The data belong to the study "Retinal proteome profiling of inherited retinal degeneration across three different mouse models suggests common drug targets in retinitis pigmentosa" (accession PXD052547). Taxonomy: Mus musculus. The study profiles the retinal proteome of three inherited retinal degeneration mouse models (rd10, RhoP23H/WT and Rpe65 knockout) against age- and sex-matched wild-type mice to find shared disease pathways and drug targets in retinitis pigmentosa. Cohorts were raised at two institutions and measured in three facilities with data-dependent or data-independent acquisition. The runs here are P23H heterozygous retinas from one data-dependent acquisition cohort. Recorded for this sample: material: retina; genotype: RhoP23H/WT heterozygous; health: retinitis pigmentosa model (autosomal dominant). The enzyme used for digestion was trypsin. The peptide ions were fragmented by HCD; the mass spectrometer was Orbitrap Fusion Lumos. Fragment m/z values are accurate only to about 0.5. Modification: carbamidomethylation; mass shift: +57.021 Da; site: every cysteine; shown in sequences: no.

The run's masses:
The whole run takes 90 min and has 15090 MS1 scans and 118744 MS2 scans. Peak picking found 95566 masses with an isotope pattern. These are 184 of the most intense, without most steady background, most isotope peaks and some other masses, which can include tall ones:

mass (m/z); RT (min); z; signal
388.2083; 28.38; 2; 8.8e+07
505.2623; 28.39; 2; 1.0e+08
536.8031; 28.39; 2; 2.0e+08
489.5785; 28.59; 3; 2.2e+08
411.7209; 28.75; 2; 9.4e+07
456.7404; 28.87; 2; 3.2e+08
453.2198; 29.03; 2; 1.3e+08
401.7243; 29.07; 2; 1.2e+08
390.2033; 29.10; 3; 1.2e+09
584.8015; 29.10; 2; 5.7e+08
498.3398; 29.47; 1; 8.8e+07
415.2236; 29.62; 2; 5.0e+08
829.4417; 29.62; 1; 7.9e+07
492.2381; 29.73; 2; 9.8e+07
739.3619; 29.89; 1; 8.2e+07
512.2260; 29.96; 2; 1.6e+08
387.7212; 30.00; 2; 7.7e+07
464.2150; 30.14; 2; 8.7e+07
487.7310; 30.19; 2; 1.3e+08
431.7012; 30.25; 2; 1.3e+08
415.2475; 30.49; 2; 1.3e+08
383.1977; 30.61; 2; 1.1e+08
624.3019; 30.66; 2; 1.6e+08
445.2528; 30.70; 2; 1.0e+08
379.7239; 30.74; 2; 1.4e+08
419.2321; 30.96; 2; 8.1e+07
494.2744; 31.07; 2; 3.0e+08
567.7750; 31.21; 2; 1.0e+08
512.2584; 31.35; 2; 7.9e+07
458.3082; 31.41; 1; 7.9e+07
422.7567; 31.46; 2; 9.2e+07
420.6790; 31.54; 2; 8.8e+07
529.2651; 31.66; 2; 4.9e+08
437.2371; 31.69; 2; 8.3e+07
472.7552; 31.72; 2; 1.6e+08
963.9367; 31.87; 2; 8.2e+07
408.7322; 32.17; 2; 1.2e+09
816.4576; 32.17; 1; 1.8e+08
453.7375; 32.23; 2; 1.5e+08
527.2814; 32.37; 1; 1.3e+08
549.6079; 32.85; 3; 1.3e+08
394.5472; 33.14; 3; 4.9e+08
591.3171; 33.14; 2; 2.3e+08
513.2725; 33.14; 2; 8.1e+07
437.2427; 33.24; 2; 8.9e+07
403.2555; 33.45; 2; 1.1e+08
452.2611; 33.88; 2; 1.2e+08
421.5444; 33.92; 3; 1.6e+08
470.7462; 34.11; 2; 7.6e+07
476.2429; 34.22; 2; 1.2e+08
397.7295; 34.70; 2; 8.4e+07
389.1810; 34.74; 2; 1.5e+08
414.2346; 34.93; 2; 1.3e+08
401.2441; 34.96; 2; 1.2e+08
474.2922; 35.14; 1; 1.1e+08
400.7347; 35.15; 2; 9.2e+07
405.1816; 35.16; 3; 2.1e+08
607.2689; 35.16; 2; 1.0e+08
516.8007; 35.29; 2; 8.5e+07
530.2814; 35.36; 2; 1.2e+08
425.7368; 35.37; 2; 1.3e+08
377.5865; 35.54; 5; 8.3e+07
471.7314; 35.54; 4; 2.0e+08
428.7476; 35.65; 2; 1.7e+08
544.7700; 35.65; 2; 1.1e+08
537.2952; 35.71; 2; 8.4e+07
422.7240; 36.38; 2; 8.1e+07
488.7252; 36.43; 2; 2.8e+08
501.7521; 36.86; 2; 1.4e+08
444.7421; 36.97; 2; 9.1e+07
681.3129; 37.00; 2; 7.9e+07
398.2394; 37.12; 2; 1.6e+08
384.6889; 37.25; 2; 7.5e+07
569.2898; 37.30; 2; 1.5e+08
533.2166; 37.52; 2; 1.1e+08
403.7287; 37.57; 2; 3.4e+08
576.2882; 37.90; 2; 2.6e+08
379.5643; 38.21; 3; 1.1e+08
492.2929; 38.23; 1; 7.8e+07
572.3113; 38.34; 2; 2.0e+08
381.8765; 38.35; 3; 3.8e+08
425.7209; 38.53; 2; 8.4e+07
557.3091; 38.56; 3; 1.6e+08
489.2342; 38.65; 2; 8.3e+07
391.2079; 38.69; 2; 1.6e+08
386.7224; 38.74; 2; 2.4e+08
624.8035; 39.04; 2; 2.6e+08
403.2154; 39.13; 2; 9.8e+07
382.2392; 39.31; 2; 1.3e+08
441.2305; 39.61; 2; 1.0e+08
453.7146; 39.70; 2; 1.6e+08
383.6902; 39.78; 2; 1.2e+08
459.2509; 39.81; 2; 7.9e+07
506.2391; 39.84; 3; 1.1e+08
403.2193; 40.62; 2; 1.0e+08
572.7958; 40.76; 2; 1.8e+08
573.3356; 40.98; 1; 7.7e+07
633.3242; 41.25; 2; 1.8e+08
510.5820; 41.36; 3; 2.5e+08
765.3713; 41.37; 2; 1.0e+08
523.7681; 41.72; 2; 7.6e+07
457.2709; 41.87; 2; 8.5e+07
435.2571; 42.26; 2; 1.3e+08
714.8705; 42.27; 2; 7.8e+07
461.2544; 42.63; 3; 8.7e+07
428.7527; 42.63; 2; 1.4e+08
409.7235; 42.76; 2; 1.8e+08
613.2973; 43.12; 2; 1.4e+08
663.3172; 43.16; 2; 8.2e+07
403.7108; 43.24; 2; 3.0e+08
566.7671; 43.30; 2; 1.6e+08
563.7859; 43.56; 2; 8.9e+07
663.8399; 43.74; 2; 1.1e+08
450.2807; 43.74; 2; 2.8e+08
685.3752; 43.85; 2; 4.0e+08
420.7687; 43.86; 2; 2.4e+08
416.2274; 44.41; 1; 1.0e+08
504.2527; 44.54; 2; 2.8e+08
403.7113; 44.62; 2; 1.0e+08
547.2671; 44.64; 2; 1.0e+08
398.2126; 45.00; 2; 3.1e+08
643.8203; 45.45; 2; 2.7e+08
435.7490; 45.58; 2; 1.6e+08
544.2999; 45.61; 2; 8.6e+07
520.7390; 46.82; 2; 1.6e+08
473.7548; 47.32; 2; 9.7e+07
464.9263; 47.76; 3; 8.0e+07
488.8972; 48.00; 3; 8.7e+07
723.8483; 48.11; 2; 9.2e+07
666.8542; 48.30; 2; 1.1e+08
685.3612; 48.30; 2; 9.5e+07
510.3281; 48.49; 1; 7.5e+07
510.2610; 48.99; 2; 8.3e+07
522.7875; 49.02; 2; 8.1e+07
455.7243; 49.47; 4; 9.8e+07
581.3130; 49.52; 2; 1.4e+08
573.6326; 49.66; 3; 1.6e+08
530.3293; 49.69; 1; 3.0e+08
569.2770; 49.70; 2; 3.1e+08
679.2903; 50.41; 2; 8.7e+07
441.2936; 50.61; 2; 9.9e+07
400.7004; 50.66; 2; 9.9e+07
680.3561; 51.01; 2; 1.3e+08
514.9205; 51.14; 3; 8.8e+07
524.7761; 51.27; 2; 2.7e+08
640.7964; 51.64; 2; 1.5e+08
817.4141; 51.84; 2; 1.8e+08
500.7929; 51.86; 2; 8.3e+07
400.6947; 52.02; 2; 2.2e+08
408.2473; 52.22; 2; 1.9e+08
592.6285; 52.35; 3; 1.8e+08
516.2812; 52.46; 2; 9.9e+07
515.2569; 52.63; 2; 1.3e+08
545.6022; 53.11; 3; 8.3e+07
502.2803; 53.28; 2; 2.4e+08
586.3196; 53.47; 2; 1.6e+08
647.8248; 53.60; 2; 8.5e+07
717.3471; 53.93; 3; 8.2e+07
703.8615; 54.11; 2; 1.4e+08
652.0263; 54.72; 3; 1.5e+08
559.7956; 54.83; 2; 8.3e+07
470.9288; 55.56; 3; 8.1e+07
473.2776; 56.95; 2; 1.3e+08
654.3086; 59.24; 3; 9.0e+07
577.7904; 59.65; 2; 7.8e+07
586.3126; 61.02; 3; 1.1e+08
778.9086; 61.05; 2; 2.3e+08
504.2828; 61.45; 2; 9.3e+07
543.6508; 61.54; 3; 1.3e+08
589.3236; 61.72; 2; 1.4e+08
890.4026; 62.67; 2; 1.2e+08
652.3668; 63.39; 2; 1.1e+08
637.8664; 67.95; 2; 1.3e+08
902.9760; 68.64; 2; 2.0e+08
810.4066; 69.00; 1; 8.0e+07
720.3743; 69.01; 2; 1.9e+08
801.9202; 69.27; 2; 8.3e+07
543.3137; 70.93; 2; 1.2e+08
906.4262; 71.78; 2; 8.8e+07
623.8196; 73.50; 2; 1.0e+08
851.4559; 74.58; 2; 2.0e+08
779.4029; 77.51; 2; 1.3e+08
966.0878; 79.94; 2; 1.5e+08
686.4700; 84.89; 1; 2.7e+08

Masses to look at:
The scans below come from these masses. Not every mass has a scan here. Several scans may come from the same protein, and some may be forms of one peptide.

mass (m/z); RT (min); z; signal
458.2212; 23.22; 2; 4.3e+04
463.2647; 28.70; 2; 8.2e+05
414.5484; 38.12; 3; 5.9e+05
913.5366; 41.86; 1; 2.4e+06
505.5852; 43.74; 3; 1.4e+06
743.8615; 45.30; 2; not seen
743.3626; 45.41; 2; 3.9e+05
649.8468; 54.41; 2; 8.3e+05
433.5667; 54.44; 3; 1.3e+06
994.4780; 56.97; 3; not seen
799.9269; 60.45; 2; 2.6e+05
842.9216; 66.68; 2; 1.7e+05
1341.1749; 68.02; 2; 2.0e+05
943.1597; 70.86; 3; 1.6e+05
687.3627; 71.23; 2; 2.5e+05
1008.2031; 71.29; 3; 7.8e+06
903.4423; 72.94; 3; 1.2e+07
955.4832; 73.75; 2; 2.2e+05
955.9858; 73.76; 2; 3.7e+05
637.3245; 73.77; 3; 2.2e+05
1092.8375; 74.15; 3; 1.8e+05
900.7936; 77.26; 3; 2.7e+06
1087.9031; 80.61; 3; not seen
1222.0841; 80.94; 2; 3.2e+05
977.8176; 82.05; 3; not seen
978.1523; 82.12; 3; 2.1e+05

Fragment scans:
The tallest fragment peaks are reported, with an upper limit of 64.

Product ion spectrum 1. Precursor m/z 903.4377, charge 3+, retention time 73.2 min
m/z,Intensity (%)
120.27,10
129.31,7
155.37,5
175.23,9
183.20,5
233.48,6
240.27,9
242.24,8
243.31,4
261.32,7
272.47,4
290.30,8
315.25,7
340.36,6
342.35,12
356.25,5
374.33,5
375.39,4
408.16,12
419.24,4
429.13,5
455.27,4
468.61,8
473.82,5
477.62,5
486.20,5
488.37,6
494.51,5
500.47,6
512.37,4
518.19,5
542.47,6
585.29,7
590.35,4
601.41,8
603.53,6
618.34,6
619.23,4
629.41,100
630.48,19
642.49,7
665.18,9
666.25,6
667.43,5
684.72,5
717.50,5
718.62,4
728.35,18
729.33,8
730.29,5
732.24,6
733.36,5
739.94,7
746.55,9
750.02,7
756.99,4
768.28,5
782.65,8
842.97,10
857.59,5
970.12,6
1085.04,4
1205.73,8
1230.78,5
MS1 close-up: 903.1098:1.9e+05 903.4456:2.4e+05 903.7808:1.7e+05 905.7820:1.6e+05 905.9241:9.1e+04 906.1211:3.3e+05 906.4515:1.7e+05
Fragment ions: 175.23 = y1; 290.30 = y2; 419.24 = y3; 629.41 = y5; 728.35 = y6; 518.19 = b4; 665.18 = b5; 240.27 = b2-H2O; 120.27 = imm. F; 630.48 = y5 isotope; 729.33 = y6 isotope
Candidate sequences:
#1 EKPYFPIPEDCTFIQN(+0.98)VPLEDR (prob. 40%)
#2 EKPYFPIPEDCTFIQNVPLEDR as its M+1 isotope (prob. 40%)
Source protein: Heterogeneous nuclear ribonucleoprotein U (Hnrnpu, Q8VEK3), if the peptide is right

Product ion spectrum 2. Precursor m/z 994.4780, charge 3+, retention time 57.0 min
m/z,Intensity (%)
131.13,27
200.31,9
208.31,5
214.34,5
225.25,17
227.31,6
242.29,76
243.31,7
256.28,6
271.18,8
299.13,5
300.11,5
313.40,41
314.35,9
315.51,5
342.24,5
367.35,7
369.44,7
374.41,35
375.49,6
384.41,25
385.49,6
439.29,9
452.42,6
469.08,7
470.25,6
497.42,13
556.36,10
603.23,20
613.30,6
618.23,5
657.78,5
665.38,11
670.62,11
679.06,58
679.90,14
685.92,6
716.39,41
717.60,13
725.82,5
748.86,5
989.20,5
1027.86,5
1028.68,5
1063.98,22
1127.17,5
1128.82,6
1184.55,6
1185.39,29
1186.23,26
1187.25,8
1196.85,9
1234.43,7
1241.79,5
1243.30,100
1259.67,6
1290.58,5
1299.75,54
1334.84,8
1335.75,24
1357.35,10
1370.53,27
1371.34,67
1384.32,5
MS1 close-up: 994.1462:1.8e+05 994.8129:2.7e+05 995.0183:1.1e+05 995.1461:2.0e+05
Fragment ions: 374.41 = y4; 603.23 = y7; 716.39 = y8; 679.06 = y15²⁺; 1063.98 = y23²⁺; 1128.82 = y24²⁺; 1243.30 = y26²⁺; 1299.75 = y27²⁺; 1370.53 = y29²⁺; 242.29 = b2; 313.40 = b3; 384.41 = b4; 497.42 = b5; 1196.85 = b12; 670.62 = y15-H2O²⁺; 225.25 = b2-NH3; 367.35 = b4-NH3; 375.49 = y4 isotope; 385.49 = b4 isotope
Candidate sequences:
#1 LQAALDNEAGGRPAMEPGN(+0.98)GSLDLGGDAAGR (prob. 35%)
Source protein: Heterogeneous nuclear ribonucleoprotein U (Hnrnpu, Q8VEK3), if the peptide is right

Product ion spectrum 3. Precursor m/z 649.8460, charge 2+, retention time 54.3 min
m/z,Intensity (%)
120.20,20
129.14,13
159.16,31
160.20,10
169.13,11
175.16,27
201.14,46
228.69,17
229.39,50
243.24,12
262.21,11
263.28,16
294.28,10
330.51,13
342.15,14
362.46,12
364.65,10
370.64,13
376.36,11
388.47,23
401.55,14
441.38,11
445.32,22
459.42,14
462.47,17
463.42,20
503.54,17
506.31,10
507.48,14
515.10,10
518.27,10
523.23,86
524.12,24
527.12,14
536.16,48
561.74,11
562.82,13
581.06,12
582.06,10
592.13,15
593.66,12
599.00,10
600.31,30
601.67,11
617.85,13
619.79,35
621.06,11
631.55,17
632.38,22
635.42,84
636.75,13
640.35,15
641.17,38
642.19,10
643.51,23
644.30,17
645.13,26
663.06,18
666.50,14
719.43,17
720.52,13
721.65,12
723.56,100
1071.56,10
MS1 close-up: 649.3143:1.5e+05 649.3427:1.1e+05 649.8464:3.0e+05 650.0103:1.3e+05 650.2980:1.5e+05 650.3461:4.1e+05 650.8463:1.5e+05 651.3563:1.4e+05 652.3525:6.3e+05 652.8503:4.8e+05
Fragment ions: 175.16 = y1; 523.23 = y4; 723.56 = y6; 362.46 = y6²⁺; 462.47 = y8²⁺; 536.16 = y9²⁺; 600.31 = y10²⁺; 229.39 = b2; 376.36 = b3; 463.42 = b4; 294.28 = y2-H2O; 506.31 = y4-NH3; 445.32 = b4-H2O; 201.14 = a2; 641.17 = precursor-H2O²⁺; 120.20 = imm. F; 524.12 = y4 isotope
Candidate sequences:
#1 VEFSISLPNHR (prob. 99%)
Source protein: Interphotoreceptor matrix proteoglycan 1 (Impg1, Q8R1W8)

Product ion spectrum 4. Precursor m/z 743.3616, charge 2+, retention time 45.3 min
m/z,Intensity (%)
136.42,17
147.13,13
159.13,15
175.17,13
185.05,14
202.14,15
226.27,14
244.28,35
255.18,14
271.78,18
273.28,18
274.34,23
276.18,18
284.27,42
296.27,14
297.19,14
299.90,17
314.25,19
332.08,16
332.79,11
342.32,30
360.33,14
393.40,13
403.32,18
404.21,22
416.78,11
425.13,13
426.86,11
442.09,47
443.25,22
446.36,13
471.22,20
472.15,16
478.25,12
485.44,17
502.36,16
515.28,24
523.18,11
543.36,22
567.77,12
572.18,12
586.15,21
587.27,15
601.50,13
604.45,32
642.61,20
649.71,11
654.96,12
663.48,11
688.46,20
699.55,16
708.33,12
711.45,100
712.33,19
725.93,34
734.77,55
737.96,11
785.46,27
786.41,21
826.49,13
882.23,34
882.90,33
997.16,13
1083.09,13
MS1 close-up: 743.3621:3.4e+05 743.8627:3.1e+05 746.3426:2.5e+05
Fragment ions: 175.17 = y1; 274.34 = y2; 403.32 = y3; 502.36 = y4; 601.50 = y5; 688.46 = y6; 785.46 = y7; 393.40 = y7²⁺; 882.90 = y8; 442.09 = y8²⁺; 159.13 = b2; 273.28 = b3; 360.33 = b4; 604.45 = b6; 485.44 = y4-NH3; 255.18 = b3-H2O; 342.32 = b4-H2O; 471.22 = b5-H2O; 734.77 = precursor-H2O²⁺
Candidate sequences:
#1 ASNSEDPPSVVEVR (prob. 99%)
Source protein: Dipeptidyl peptidase 2 (Dpp7, Q9ET22)

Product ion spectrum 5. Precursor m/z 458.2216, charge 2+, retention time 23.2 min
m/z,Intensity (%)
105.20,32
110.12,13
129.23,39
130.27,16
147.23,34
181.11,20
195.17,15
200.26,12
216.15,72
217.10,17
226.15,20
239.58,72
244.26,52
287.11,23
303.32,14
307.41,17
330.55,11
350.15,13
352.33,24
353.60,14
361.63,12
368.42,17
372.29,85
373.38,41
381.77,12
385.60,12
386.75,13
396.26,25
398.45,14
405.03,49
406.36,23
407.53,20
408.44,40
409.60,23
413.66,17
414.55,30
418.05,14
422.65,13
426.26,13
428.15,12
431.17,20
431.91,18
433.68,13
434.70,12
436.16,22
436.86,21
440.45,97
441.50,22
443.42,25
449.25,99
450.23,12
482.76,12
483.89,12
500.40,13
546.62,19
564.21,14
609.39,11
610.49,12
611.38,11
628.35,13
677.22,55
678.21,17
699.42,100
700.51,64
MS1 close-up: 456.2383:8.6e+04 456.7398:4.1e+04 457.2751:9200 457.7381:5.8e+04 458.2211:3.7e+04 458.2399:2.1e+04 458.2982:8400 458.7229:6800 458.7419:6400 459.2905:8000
Fragment ions: 147.23 = y1; 307.41 = y2; 436.16 = y3; 564.21 = y4; 677.22 = y5; 352.33 = b3; 609.39 = b5; 129.23 = y1-H2O; 449.25 = precursor-H2O²⁺; 110.12 = imm. H; 678.21 = y5 isotope
Candidate sequences:
#1 THIQECK (prob. 98%)
Source protein: Mucolipin-1 (Mcoln1, Q99J21)

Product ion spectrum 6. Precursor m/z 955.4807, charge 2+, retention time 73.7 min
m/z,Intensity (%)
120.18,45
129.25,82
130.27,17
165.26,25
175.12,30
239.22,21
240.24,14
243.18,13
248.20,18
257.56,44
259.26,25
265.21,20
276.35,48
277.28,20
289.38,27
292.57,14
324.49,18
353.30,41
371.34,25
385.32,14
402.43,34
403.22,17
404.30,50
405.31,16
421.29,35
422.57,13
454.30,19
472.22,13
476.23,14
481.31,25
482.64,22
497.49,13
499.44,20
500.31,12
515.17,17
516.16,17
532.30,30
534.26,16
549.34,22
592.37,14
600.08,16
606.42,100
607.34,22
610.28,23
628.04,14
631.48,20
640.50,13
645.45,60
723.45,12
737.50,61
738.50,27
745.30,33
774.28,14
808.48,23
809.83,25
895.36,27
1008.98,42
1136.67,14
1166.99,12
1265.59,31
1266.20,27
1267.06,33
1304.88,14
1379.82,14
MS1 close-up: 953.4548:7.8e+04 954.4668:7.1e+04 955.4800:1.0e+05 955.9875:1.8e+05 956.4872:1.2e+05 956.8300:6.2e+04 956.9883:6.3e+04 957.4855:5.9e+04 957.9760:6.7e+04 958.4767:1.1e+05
Fragment ions: 175.12 = y1; 289.38 = y2; 402.43 = y3; 549.34 = y4; 606.42 = y5; 737.50 = y6; 808.48 = y7; 895.36 = y8; 1136.67 = y10; 1265.59 = y11; 276.35 = b2; 404.30 = b3; 532.30 = b4; 645.45 = b5; 774.28 = b6; 1304.88 = b11; 385.32 = y3-NH3; 259.26 = b2-NH3; 515.17 = b4-NH3; 248.20 = a2; 405.31 = b3 isotope; 607.34 = y5 isotope; 738.50 = y6 isotope
Candidate sequences:
#1 FQQQLEQLSAMGFLNR (prob. 99%)
Source protein: Ubiquilin-1 (Ubqln1, Q8R317)

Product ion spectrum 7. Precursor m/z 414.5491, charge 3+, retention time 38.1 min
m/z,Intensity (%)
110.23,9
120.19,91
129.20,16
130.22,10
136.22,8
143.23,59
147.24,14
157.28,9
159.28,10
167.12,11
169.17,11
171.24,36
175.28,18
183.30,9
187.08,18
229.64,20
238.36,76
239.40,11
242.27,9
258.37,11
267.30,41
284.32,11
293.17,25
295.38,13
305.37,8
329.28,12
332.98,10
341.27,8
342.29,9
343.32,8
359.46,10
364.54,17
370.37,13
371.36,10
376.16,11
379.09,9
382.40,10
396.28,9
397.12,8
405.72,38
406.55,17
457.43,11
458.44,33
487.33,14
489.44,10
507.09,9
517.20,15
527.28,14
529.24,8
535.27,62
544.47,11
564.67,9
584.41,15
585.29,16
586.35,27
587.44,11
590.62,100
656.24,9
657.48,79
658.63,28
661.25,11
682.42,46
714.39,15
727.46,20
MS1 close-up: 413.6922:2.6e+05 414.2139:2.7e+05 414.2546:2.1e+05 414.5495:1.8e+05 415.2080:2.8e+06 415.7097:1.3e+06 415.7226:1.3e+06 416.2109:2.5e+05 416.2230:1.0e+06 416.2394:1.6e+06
Fragment ions: 147.24 = y1; 458.44 = y4; 657.48 = y7; 535.27 = y11²⁺; 585.29 = b6; 293.17 = b6²⁺; 656.24 = b7; 727.46 = b8; 364.54 = b8²⁺; 129.20 = y1-H2O; 341.27 = b4-H2O; 658.63 = y7 isotope
Candidate sequences:
#1 ATEGPEAAGLTPK (prob. 98%)
Source protein: EH domain-binding protein 1-like protein 1 (Ehbp1l1, Q99MS7)

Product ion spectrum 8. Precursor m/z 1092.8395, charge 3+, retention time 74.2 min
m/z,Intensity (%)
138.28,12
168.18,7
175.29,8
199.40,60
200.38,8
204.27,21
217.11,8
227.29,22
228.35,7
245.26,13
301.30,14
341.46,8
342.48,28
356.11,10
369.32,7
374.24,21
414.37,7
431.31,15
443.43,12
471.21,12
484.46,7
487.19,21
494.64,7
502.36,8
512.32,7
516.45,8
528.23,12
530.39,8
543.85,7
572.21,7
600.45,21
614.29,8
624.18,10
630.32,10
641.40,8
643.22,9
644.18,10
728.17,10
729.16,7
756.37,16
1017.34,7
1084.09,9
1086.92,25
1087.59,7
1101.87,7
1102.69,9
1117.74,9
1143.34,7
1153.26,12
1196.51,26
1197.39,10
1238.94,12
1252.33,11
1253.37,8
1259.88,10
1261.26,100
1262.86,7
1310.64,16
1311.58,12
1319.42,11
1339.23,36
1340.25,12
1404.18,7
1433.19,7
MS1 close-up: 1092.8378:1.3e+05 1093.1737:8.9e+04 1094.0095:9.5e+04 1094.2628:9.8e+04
Fragment ions: 175.29 = y1; 516.45 = y4; 630.32 = y5; 1101.87 = y9; 1153.26 = y19²⁺; 1196.51 = y20²⁺; 1261.26 = y21²⁺; 1310.64 = y22²⁺; 1339.23 = y23²⁺; 227.29 = b2; 342.48 = b3; 471.21 = b4; 600.45 = b5; 756.37 = b7; 1259.88 = b22²⁺; 1252.33 = y21-H2O²⁺; 199.40 = a2; 443.43 = a4 or b8²⁺; 1086.92 = precursor-H2O³⁺
Candidate sequences:
#1 IIDEEGVESINDMFHEN(+0.98)AMLQTENNNLR (prob. 25%)
#2 IIDEEGVESINDMFHENAMLQ(+0.98)TENNNLR (prob. 25%)
#3 IIDEEGVESIN(+0.98)DMFHENAMLQTENNNLR (prob. 20%)
#4 IIDEEGVESINDMFHENAMLQTEN(+0.98)NNLR (prob. 5%)
Source protein: Kinesin-like protein KIF21A (Kif21a, Q9QXL2), if the peptide is right

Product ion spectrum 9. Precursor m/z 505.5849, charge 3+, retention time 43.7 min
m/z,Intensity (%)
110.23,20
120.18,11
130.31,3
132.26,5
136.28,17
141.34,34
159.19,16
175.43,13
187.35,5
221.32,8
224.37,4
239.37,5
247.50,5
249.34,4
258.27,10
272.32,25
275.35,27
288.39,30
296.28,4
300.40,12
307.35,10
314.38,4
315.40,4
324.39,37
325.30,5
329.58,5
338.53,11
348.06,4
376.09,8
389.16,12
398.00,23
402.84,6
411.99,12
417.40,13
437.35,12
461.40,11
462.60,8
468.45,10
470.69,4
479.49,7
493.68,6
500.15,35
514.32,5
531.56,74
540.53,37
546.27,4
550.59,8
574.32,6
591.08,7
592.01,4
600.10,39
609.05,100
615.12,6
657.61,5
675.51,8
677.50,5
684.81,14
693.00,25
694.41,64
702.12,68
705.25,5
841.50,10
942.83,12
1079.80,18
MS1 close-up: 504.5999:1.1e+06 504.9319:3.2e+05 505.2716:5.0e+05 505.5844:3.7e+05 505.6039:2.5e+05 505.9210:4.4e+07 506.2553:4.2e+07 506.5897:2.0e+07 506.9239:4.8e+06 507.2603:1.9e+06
Fragment ions: 175.43 = y1; 272.32 = y2; 288.39 = b3; 417.40 = y3-H2O; 675.51 = y5-NH3; 120.18 = imm. F; 136.28 = imm. Y
Candidate sequences:
#1 ESAPGSFFTRYPR (prob. 60%)
#2 DM(+15.99)KRFFQEELR (prob. 5%)
Source protein: FAD-dependent oxidoreductase domain-containing protein 2 (Foxred2, Q3USW5), if the peptide is right

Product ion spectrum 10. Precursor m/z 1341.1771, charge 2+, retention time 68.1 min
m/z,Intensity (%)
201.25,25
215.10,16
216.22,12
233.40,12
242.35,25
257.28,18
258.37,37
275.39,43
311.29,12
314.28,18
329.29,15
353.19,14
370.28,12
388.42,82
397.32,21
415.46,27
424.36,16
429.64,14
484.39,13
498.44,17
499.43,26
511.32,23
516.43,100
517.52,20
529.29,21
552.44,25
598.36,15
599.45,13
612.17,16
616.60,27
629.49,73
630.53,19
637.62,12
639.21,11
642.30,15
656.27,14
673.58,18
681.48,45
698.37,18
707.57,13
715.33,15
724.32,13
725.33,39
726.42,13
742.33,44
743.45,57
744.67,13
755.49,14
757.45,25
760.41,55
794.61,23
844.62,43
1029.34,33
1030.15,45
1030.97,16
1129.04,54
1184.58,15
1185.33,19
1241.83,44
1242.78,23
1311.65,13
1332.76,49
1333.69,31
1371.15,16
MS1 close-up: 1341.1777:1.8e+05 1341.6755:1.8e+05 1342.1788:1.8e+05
Fragment ions: 275.39 = y2; 388.42 = y3; 516.43 = y4; 629.49 = y5; 757.45 = y6; 844.62 = y7; 1129.04 = y10; 1241.83 = y11; 201.25 = b2; 314.28 = b3; 415.46 = b4; 529.29 = b5; 616.60 = b6; 673.58 = b7; 760.41 = b8; 1311.65 = b12; 257.28 = y2-H2O; 370.28 = y3-H2O; 498.44 = y4-H2O; 499.43 = y4-NH3; 397.32 = b4-H2O; 511.32 = b5-H2O; 598.36 = b6-H2O; 656.27 = b7-NH3; 742.33 = b8-H2O; 743.45 = b8-NH3; 517.52 = y4 isotope; 630.53 = y5 isotope; 1242.78 = y11 isotope
Candidate sequences:
#1 AELTNSGSPYYQELVGQSQLQLQK (prob. 99%)
Source protein: Interphotoreceptor matrix proteoglycan 1 (Impg1, Q8R1W8)

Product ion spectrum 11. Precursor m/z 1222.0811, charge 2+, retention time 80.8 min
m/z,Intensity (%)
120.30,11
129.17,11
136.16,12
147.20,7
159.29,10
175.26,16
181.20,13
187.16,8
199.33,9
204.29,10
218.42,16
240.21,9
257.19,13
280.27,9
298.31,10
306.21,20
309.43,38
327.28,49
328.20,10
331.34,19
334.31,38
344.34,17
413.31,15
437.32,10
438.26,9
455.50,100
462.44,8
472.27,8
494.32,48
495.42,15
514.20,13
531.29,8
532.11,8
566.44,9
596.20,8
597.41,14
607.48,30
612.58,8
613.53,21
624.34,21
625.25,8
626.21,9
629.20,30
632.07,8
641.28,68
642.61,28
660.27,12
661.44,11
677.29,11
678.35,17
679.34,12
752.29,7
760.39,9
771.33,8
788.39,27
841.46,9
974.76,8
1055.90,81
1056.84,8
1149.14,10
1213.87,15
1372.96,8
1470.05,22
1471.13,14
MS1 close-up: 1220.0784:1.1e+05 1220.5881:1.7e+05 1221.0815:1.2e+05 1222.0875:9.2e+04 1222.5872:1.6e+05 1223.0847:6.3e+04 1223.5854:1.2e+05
Fragment ions: 147.20 = y1; 218.42 = y2; 331.34 = y3; 494.32 = y4; 607.48 = y5; 678.35 = y6; 841.46 = y7; 1372.96 = y12; 1470.05 = y13; 1055.90 = y18²⁺; 334.31 = b2; 660.27 = b5; 788.39 = b6; 974.76 = b7; 129.17 = y1-H2O; 413.31 = b3-H2O; 514.20 = b4-H2O; 771.33 = b6-NH3; 306.21 = a2; 760.39 = a6; 642.61 = y11-H2O²⁺ or b5-H2O; 136.16 = imm. Y; 159.29 = imm. W; 495.42 = y4 isotope; 1471.13 = y13 isotope
Candidate sequences:
#1 FWPTQQWPAEDTDYAIYLAK (prob. 99%)
Source protein: Regulator of G-protein signaling 9 (Rgs9, O54828)

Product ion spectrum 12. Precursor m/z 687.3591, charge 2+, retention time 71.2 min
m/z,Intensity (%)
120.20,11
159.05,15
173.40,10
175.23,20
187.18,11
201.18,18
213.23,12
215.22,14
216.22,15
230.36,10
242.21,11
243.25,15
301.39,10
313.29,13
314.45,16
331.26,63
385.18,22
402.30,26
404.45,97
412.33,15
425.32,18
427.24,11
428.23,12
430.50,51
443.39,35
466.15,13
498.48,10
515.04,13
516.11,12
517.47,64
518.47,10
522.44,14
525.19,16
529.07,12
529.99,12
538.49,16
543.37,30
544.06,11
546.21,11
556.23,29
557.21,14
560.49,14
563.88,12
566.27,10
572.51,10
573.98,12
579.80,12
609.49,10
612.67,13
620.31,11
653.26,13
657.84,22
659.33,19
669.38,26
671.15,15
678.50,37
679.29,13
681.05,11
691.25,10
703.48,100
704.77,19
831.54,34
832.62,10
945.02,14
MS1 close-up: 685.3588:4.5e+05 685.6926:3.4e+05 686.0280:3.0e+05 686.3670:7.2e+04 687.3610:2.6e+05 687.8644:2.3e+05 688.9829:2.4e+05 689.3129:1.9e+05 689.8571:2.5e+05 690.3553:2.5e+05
Fragment ions: 175.23 = y1; 404.45 = y3; 517.47 = y4; 703.48 = y5; 831.54 = y6; 522.44 = y8²⁺; 216.22 = b3; 331.26 = b4; 430.50 = b5; 543.37 = b6; 313.29 = b4-H2O; 412.33 = b5-H2O; 402.30 = a5; 678.50 = precursor-H2O²⁺; 518.47 = y4 isotope; 832.62 = y6 isotope
Candidate sequences:
#1 TGGDVLQWITQR (prob. 99%)
Source protein: Regulator of G-protein signaling 9 (Rgs9, O54828)

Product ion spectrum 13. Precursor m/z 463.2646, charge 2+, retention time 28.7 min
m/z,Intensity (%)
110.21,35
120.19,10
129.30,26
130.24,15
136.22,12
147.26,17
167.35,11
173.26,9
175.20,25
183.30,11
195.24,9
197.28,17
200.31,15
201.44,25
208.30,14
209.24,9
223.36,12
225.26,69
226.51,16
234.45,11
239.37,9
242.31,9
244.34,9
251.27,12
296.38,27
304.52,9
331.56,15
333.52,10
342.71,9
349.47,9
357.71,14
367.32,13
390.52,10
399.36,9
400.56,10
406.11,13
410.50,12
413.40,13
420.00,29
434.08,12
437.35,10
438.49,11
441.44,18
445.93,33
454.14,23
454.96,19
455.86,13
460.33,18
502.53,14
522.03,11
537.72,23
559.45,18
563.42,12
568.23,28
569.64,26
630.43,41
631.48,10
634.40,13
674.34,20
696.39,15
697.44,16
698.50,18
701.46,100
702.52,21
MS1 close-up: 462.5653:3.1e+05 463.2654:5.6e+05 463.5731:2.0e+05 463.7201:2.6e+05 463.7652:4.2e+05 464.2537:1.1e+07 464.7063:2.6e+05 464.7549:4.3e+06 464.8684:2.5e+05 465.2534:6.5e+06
Fragment ions: 175.20 = y1; 460.33 = y4; 559.45 = y5; 630.43 = y6; 701.46 = y7; 420.00 = y8²⁺; 225.26 = b2; 367.32 = b4; 110.21 = imm. H; 631.48 = y6 isotope; 702.52 = y7 isotope
Candidate sequences:
#1 SHAAVAITR (prob. 99%)
Source protein: ABC-type organic anion transporter ABCA8B (Abca8b, Q8K440)

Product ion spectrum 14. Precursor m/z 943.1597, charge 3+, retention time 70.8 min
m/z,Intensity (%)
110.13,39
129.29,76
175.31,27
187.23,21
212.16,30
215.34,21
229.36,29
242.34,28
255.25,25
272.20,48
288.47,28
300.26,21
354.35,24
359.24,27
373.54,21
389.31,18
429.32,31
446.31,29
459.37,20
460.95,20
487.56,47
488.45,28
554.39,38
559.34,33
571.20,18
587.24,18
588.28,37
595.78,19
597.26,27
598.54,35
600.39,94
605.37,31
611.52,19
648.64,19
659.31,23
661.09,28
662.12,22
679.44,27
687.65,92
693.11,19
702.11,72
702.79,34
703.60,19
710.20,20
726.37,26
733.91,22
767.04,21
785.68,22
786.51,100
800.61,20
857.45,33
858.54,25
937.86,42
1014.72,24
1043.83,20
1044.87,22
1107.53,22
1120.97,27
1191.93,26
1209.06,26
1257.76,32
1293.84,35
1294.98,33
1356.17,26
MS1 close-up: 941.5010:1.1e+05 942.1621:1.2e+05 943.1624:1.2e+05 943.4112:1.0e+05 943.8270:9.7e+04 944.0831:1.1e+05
Fragment ions: 175.31 = y1; 272.20 = y2; 187.23 = y3²⁺; 600.39 = y5; 786.51 = y6; 1107.53 = y9; 554.39 = y9²⁺; 1014.72 = y18²⁺; 1120.97 = y20²⁺; 1293.84 = y23²⁺; 242.34 = b2; 459.37 = b4; 588.28 = b5; 800.61 = b7; 1257.76 = b12; 255.25 = y2-NH3; 429.32 = b8²⁺ or y7²⁺; 857.45 = b8 or y7; 110.13 = imm. H
Candidate sequences:
#1 KLGCEVLGVSVDSQFTHLAWINTPR (prob. 99%)
Source protein: Peroxiredoxin-2 (Prdx2, Q61171)

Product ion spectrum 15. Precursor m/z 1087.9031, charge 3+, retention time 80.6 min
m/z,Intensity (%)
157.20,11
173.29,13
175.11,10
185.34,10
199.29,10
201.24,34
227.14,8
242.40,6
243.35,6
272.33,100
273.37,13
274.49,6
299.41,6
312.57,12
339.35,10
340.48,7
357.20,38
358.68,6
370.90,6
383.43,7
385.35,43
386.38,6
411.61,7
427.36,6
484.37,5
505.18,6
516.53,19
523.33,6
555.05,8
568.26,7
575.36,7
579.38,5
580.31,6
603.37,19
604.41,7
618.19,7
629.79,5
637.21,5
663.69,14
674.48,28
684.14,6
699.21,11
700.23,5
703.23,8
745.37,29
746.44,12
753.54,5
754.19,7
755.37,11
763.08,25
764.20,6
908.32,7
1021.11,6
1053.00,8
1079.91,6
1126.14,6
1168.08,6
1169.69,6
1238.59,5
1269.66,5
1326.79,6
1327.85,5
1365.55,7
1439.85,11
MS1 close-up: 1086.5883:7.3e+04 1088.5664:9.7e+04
Fragment ions: 175.11 = y1; 516.53 = y5; 603.37 = y6; 674.48 = y7; 745.37 = y8; 1269.66 = y12; 1326.79 = y13; 763.08 = y15²⁺; 201.24 = b2; 272.33 = b3; 385.35 = b4; 755.37 = b8; 157.20 = y1-H2O; 357.20 = a4; 1169.69 = a12; 173.29 = a2 or y3²⁺; 663.69 = b13²⁺ or y13²⁺; 386.38 = b4 isotope; 604.41 = y6 isotope; 746.44 = y8 isotope; 1327.85 = y13 isotope
Candidate sequences:
#1 TVAIPSGESQINQIALNPTGTFLYAASGNAVR as its M+1 isotope (prob. 75%)
#2 TVAIPSGESQIN(+0.98)QIALNPTGTFLYAASGNAVR (prob. 5%)
Source protein: Kinesin-like protein KIF21A (Kif21a, Q9QXL2), if the peptide is right

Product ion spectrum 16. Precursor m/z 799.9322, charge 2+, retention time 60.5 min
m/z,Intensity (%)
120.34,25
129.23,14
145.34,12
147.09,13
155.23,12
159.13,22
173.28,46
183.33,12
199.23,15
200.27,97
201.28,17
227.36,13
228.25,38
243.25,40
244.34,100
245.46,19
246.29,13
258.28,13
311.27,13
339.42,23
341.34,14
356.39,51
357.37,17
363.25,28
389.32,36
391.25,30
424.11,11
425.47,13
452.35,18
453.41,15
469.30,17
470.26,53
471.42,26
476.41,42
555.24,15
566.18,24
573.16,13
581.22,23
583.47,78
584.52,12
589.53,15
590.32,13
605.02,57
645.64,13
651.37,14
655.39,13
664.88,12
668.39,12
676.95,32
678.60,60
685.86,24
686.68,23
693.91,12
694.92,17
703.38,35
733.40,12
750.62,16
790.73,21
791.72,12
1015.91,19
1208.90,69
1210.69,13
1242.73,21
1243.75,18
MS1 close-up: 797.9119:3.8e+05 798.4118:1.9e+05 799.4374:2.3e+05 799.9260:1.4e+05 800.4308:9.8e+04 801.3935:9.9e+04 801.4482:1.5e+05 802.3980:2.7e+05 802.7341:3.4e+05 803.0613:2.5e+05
Fragment ions: 147.09 = y1; 389.32 = y4; 476.41 = y5; 589.53 = y6; 703.38 = y7; 1242.73 = y12; 228.25 = b2; 356.39 = b3; 470.26 = b4; 583.47 = b5; 129.23 = y1-H2O; 258.28 = y2-NH3; 339.42 = b3-NH3; 452.35 = b4-H2O; 678.60 = b6-H2O; 750.62 = b7-NH3; 200.27 = a2; 668.39 = a6; 790.73 = precursor-H2O²⁺; 357.37 = b3 isotope; 584.52 = b5 isotope; 1243.75 = y12 isotope
Candidate sequences:
#1 NIQNILAQNLSGGQK as its M+1 isotope (prob. 80%)
#2 NIQNILAQ(+0.98)NLSGGQK (prob. 5%)
Source protein: ABC-type organic anion transporter ABCA8B (Abca8b, Q8K440)

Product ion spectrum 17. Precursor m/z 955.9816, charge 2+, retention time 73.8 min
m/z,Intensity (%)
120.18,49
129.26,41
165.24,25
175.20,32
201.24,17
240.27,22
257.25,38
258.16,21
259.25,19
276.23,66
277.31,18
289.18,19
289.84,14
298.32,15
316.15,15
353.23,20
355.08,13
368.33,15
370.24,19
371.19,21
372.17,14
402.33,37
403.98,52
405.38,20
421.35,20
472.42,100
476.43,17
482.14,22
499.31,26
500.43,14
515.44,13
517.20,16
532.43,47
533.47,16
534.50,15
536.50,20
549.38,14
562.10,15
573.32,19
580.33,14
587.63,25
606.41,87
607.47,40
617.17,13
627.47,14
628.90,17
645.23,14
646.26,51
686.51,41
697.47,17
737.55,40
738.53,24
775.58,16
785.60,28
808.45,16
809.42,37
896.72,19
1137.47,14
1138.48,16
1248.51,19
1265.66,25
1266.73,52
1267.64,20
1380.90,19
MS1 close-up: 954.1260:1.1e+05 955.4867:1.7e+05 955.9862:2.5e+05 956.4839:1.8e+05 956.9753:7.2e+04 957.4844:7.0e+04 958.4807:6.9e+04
Fragment ions: 175.20 = y1; 289.18 = y2; 402.33 = y3; 549.38 = y4; 606.41 = y5; 737.55 = y6; 808.45 = y7; 1265.66 = y11; 276.23 = b2; 532.43 = b4; 515.44 = b4-NH3; 627.47 = b5-H2O; 533.47 = b4 isotope; 607.47 = y5 isotope; 738.53 = y6 isotope
Candidate sequences:
#1 FQQQLEQLSAMGFLNR as its M+1 isotope (prob. 50%)
#2 FQQQLEQ(+0.98)LSAMGFLNR (prob. 25%)
Source protein: Ubiquilin-1 (Ubqln1, Q8R317), if the peptide is right

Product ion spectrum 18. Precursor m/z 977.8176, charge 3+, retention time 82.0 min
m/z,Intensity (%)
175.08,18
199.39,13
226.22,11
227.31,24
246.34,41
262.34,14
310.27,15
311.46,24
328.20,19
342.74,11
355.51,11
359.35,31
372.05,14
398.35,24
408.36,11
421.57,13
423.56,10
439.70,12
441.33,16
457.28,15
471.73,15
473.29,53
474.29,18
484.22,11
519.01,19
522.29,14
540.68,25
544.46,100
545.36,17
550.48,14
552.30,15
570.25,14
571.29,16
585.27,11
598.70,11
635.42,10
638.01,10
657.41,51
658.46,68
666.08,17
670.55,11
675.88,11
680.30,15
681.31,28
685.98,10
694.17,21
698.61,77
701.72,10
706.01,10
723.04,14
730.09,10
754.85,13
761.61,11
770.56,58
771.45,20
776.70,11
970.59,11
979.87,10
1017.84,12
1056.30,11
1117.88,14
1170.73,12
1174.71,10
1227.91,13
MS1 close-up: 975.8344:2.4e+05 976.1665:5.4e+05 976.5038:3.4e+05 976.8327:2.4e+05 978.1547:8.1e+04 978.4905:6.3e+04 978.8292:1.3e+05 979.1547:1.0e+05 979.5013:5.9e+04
Fragment ions: 175.08 = y1; 246.34 = y2; 359.35 = y3; 473.29 = y4; 544.46 = y5; 657.41 = y6; 770.56 = y7; 694.17 = y12²⁺; 1117.88 = y20²⁺; 227.31 = b2; 328.20 = b3; 441.33 = b4; 570.25 = b5; 698.61 = b6; 723.04 = b13²⁺; 1017.84 = b18²⁺; 310.27 = b3-H2O; 474.29 = y4 isotope; 545.36 = y5 isotope; 771.45 = y7 isotope
Candidate sequences:
#1 LLTLEQPQGDSMMTCEQAQLLANLAR (prob. 99%)
Source protein: Catechol O-methyltransferase domain-containing protein 1 (Comtd1, Q8BIG7)

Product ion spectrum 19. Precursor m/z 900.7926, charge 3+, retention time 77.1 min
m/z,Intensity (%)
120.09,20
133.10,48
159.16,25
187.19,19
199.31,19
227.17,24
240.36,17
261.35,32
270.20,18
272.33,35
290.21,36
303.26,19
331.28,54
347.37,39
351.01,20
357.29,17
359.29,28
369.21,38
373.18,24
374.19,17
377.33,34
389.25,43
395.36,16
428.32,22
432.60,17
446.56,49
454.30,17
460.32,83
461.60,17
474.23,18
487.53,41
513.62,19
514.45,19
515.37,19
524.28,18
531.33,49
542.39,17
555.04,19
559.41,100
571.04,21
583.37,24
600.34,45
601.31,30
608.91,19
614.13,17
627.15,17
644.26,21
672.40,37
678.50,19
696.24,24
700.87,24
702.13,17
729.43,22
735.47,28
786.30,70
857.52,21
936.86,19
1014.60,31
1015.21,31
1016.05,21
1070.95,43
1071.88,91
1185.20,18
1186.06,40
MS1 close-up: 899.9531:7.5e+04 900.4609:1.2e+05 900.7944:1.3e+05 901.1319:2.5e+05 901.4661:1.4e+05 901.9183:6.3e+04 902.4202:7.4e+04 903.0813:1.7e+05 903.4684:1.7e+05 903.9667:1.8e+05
Fragment ions: 272.33 = y2; 187.19 = y3²⁺; 487.53 = y4; 600.34 = y5; 857.52 = y7; 678.50 = y11²⁺; 786.30 = y13²⁺; 936.86 = y16²⁺; 1070.95 = y19²⁺; 1185.20 = y21²⁺; 331.28 = b3; 460.32 = b4; 559.41 = b5; 672.40 = b6; 729.43 = b7; 608.91 = b12²⁺; 303.26 = a3; 1014.60 = b10 or y18²⁺; 120.09 = imm. F; 159.16 = imm. W
Candidate sequences:
#1 LGCEVLGVSVDSQFTHLAWINTPR as its M+1 isotope (prob. 85%)
#2 LGCEVLGVSVDSQ(+0.98)FTHLAWINTPR (prob. 5%)
Source protein: Peroxiredoxin-2 (Prdx2, Q61171)

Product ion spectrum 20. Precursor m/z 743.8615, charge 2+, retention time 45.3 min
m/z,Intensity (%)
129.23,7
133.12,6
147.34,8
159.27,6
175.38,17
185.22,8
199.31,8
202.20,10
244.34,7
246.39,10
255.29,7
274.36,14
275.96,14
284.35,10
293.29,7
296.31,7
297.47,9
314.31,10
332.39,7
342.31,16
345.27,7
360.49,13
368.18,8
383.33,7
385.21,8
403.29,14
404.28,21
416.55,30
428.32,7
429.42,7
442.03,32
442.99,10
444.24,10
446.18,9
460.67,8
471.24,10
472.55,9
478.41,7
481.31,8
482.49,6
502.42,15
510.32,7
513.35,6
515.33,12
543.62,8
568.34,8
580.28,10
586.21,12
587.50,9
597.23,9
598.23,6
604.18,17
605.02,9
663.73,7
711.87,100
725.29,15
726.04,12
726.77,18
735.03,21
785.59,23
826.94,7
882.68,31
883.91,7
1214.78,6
Fragment ions: 175.38 = y1; 274.36 = y2; 403.29 = y3; 502.42 = y4; 785.59 = y7; 882.68 = y8; 442.03 = y8²⁺; 159.27 = b2; 360.49 = b4; 604.18 = b6; 255.29 = b3-H2O; 342.31 = b4-H2O; 471.24 = b5-H2O; 586.21 = b6-H2O; 587.50 = b6-NH3; 332.39 = a4
Candidate sequences:
#1 ASNSEDPPSVVEVR as its M+1 isotope (prob. 90%)
Source protein: Dipeptidyl peptidase 2 (Dpp7, Q9ET22)

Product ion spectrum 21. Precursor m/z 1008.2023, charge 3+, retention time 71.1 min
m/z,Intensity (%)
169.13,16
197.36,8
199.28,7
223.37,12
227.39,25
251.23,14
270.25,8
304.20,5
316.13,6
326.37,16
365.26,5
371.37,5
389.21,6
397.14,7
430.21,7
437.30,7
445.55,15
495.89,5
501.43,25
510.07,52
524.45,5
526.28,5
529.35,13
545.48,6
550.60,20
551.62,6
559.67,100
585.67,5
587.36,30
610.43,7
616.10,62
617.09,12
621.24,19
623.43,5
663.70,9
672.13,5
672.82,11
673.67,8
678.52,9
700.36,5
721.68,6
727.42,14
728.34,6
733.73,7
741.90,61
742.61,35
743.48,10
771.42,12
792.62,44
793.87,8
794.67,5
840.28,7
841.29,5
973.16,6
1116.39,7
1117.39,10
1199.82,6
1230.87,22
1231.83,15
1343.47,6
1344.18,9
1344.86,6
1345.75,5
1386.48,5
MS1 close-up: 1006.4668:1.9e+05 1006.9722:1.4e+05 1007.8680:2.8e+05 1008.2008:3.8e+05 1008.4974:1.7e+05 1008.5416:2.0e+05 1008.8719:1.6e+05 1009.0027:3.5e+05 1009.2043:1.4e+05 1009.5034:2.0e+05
Fragment ions: 389.21 = y4; 526.28 = y5; 727.42 = y8; 741.90 = y15²⁺; 840.28 = y17²⁺; 1386.48 = y28²⁺; 251.23 = b2; 437.30 = b4; 621.24 = b6; 678.52 = b7; 792.62 = b8; 445.55 = b9²⁺; 510.07 = b10²⁺; 1117.39 = b11; 559.67 = b11²⁺; 1230.87 = b12; 616.10 = b12²⁺; 672.82 = b13²⁺; 371.37 = y4-H2O; 304.20 = b3-H2O; 223.37 = a2; 550.60 = b5 or b11-H2O²⁺; 728.34 = y8 isotope; 1231.83 = b12 isotope
Candidate sequences:
#1 HIADLAGNPEVILPVPAFNVINGGSHAGNK as its M+1 isotope (prob. 65%)
#2 HIADLAGNPEVILPVPAFN(+0.98)VINGGSHAGNK (prob. 10%)
#3 HIADLAGNPEVILPVPAFNVIN(+0.98)GGSHAGNK (prob. 5%)
#4 HIADLAGN(+0.98)PEVILPVPAFNVINGGSHAGNK (prob. 5%)
Source protein: Alpha-enolase (Eno1, P17182)

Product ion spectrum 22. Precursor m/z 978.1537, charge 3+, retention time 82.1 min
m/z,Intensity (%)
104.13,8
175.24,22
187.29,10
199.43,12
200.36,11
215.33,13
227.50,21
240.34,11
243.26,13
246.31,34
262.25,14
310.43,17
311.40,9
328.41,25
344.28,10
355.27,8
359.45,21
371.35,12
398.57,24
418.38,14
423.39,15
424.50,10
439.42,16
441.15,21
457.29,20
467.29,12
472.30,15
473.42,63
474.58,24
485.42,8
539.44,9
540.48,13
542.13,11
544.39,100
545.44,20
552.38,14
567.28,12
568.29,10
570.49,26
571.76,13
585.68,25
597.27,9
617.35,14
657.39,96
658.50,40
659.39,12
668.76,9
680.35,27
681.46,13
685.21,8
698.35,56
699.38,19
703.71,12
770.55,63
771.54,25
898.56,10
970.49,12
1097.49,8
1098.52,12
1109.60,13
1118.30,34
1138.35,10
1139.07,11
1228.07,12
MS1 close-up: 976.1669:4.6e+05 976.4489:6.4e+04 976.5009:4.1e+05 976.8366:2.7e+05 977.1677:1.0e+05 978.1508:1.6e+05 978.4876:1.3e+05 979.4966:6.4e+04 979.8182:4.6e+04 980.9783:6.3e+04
Fragment ions: 175.24 = y1; 246.31 = y2; 359.45 = y3; 473.42 = y4; 544.39 = y5; 657.39 = y6; 770.55 = y7; 898.56 = y8; 485.42 = y9²⁺; 328.41 = b3; 570.49 = b5; 698.35 = b6; 1138.35 = b20²⁺; 310.43 = b3-H2O; 423.39 = b4-H2O; 552.38 = b5-H2O; 199.43 = a2; 104.13 = imm. M; 474.58 = y4 isotope; 545.44 = y5 isotope; 658.50 = y6 isotope; 699.38 = b6 isotope; 771.54 = y7 isotope
Candidate sequences:
#1 LLTLEQPQGDSMMTCEQAQLLANLAR as its M+1 isotope (prob. 80%)
Source protein: Catechol O-methyltransferase domain-containing protein 1 (Comtd1, Q8BIG7), if the peptide is right

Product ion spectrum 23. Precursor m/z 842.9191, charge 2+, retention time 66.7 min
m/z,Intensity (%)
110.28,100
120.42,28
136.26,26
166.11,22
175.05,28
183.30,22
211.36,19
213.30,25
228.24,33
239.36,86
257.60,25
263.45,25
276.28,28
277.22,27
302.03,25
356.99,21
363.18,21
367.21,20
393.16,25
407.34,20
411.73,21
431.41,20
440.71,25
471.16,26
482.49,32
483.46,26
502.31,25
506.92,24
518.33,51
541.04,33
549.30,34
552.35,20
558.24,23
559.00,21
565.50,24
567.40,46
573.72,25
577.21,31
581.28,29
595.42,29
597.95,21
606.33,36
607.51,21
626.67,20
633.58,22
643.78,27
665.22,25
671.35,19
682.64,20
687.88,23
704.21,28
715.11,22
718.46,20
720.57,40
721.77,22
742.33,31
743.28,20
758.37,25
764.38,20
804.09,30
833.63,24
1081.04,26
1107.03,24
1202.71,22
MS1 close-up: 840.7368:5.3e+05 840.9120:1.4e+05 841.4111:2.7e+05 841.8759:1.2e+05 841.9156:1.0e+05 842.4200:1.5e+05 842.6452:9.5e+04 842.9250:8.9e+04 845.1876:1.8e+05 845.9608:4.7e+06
Fragment ions: 175.05 = y1; 518.33 = y4; 633.58 = y5; 1202.71 = y10; 239.36 = b2; 367.21 = b3; 482.49 = b4; 595.42 = b5; 211.36 = a2; 567.40 = a5; 833.63 = precursor-H2O²⁺
Candidate sequences:
#1 HTQDIDVIEDVMLR as its M+1 isotope (prob. 98%)
Source protein: Endonuclease domain-containing 1 protein (Endod1, Q8C522)

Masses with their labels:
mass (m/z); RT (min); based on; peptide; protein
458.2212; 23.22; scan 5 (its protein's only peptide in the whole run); THIQECK; Mcoln1 (rests on one peptide)
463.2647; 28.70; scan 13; SHAAVAITR; Abca8b
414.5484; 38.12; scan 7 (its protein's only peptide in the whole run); ATEGPEAAGLTPK; Ehbp1l1 (rests on one peptide)
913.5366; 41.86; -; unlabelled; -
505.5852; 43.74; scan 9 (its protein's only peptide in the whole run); ESAPGSFFTRYPR (uncertain); Foxred2, if the peptide is right (rests on one peptide)
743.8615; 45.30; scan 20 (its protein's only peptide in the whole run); ASNSEDPPSVVEVR as its M+1 isotope; Dpp7 (rests on one peptide)
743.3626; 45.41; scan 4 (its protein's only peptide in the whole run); ASNSEDPPSVVEVR; Dpp7 (rests on one peptide)
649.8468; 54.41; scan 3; VEFSISLPNHR; Impg1
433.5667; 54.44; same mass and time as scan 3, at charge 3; VEFSISLPNHR; Impg1
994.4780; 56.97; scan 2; LQAALDNEAGGRPAMEPGN(+0.98)GSLDLGGDAAGR (only a guess); Hnrnpu, if the peptide is right
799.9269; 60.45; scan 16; NIQNILAQNLSGGQK as its M+1 isotope (modification uncertain); Abca8b
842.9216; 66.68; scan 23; HTQDIDVIEDVMLR as its M+1 isotope; Endod1
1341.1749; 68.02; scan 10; AELTNSGSPYYQELVGQSQLQLQK; Impg1
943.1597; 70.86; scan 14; KLGCEVLGVSVDSQFTHLAWINTPR; Prdx2
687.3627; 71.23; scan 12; TGGDVLQWITQR; Rgs9
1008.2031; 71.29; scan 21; HIADLAGNPEVILPVPAFNVINGGSHAGNK as its M+1 isotope (modification uncertain); Eno1
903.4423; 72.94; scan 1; EKPYFPIPEDCTFIQN(+0.98)VPLEDR (only a guess); Hnrnpu, if the peptide is right
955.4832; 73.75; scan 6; FQQQLEQLSAMGFLNR; Ubqln1
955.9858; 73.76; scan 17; FQQQLEQLSAMGFLNR as its M+1 isotope (only a guess); Ubqln1, if the peptide is right
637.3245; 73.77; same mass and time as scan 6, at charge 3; FQQQLEQLSAMGFLNR; Ubqln1
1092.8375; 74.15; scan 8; IIDEEGVESINDMFHEN(+0.98)AMLQTENNNLR (only a guess); Kif21a, if the peptide is right
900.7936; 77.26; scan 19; LGCEVLGVSVDSQFTHLAWINTPR as its M+1 isotope (modification uncertain); Prdx2
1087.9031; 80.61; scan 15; TVAIPSGESQINQIALNPTGTFLYAASGNAVR as its M+1 isotope (uncertain); Kif21a, if the peptide is right
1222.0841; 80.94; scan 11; FWPTQQWPAEDTDYAIYLAK; Rgs9
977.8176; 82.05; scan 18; LLTLEQPQGDSMMTCEQAQLLANLAR; Comtd1
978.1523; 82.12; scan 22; LLTLEQPQGDSMMTCEQAQLLANLAR as its M+1 isotope (uncertain); Comtd1, if the peptide is right

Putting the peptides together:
- Scans 3 and 10: 2 peptides of Interphotoreceptor matrix proteoglycan 1 (Impg1, Q8R1W8). These scans cover residues 239-249 and 252-275 of its 798 residues.
- Scans 11 and 12: 2 peptides of Regulator of G-protein signaling 9 (Rgs9, O54828). These scans cover residues 51-62 and 108-127 of its 675 residues.
- Scans 13 and 16: 2 peptides of ABC-type organic anion transporter ABCA8B (Abca8b, Q8K440). These scans cover residues 607-621 and 1390-1398 of its 1620 residues.
- Scans 14 and 19: 2 peptides of Peroxiredoxin-2 (Prdx2, Q61171). These scans cover residues 67-91 of its 198 residues.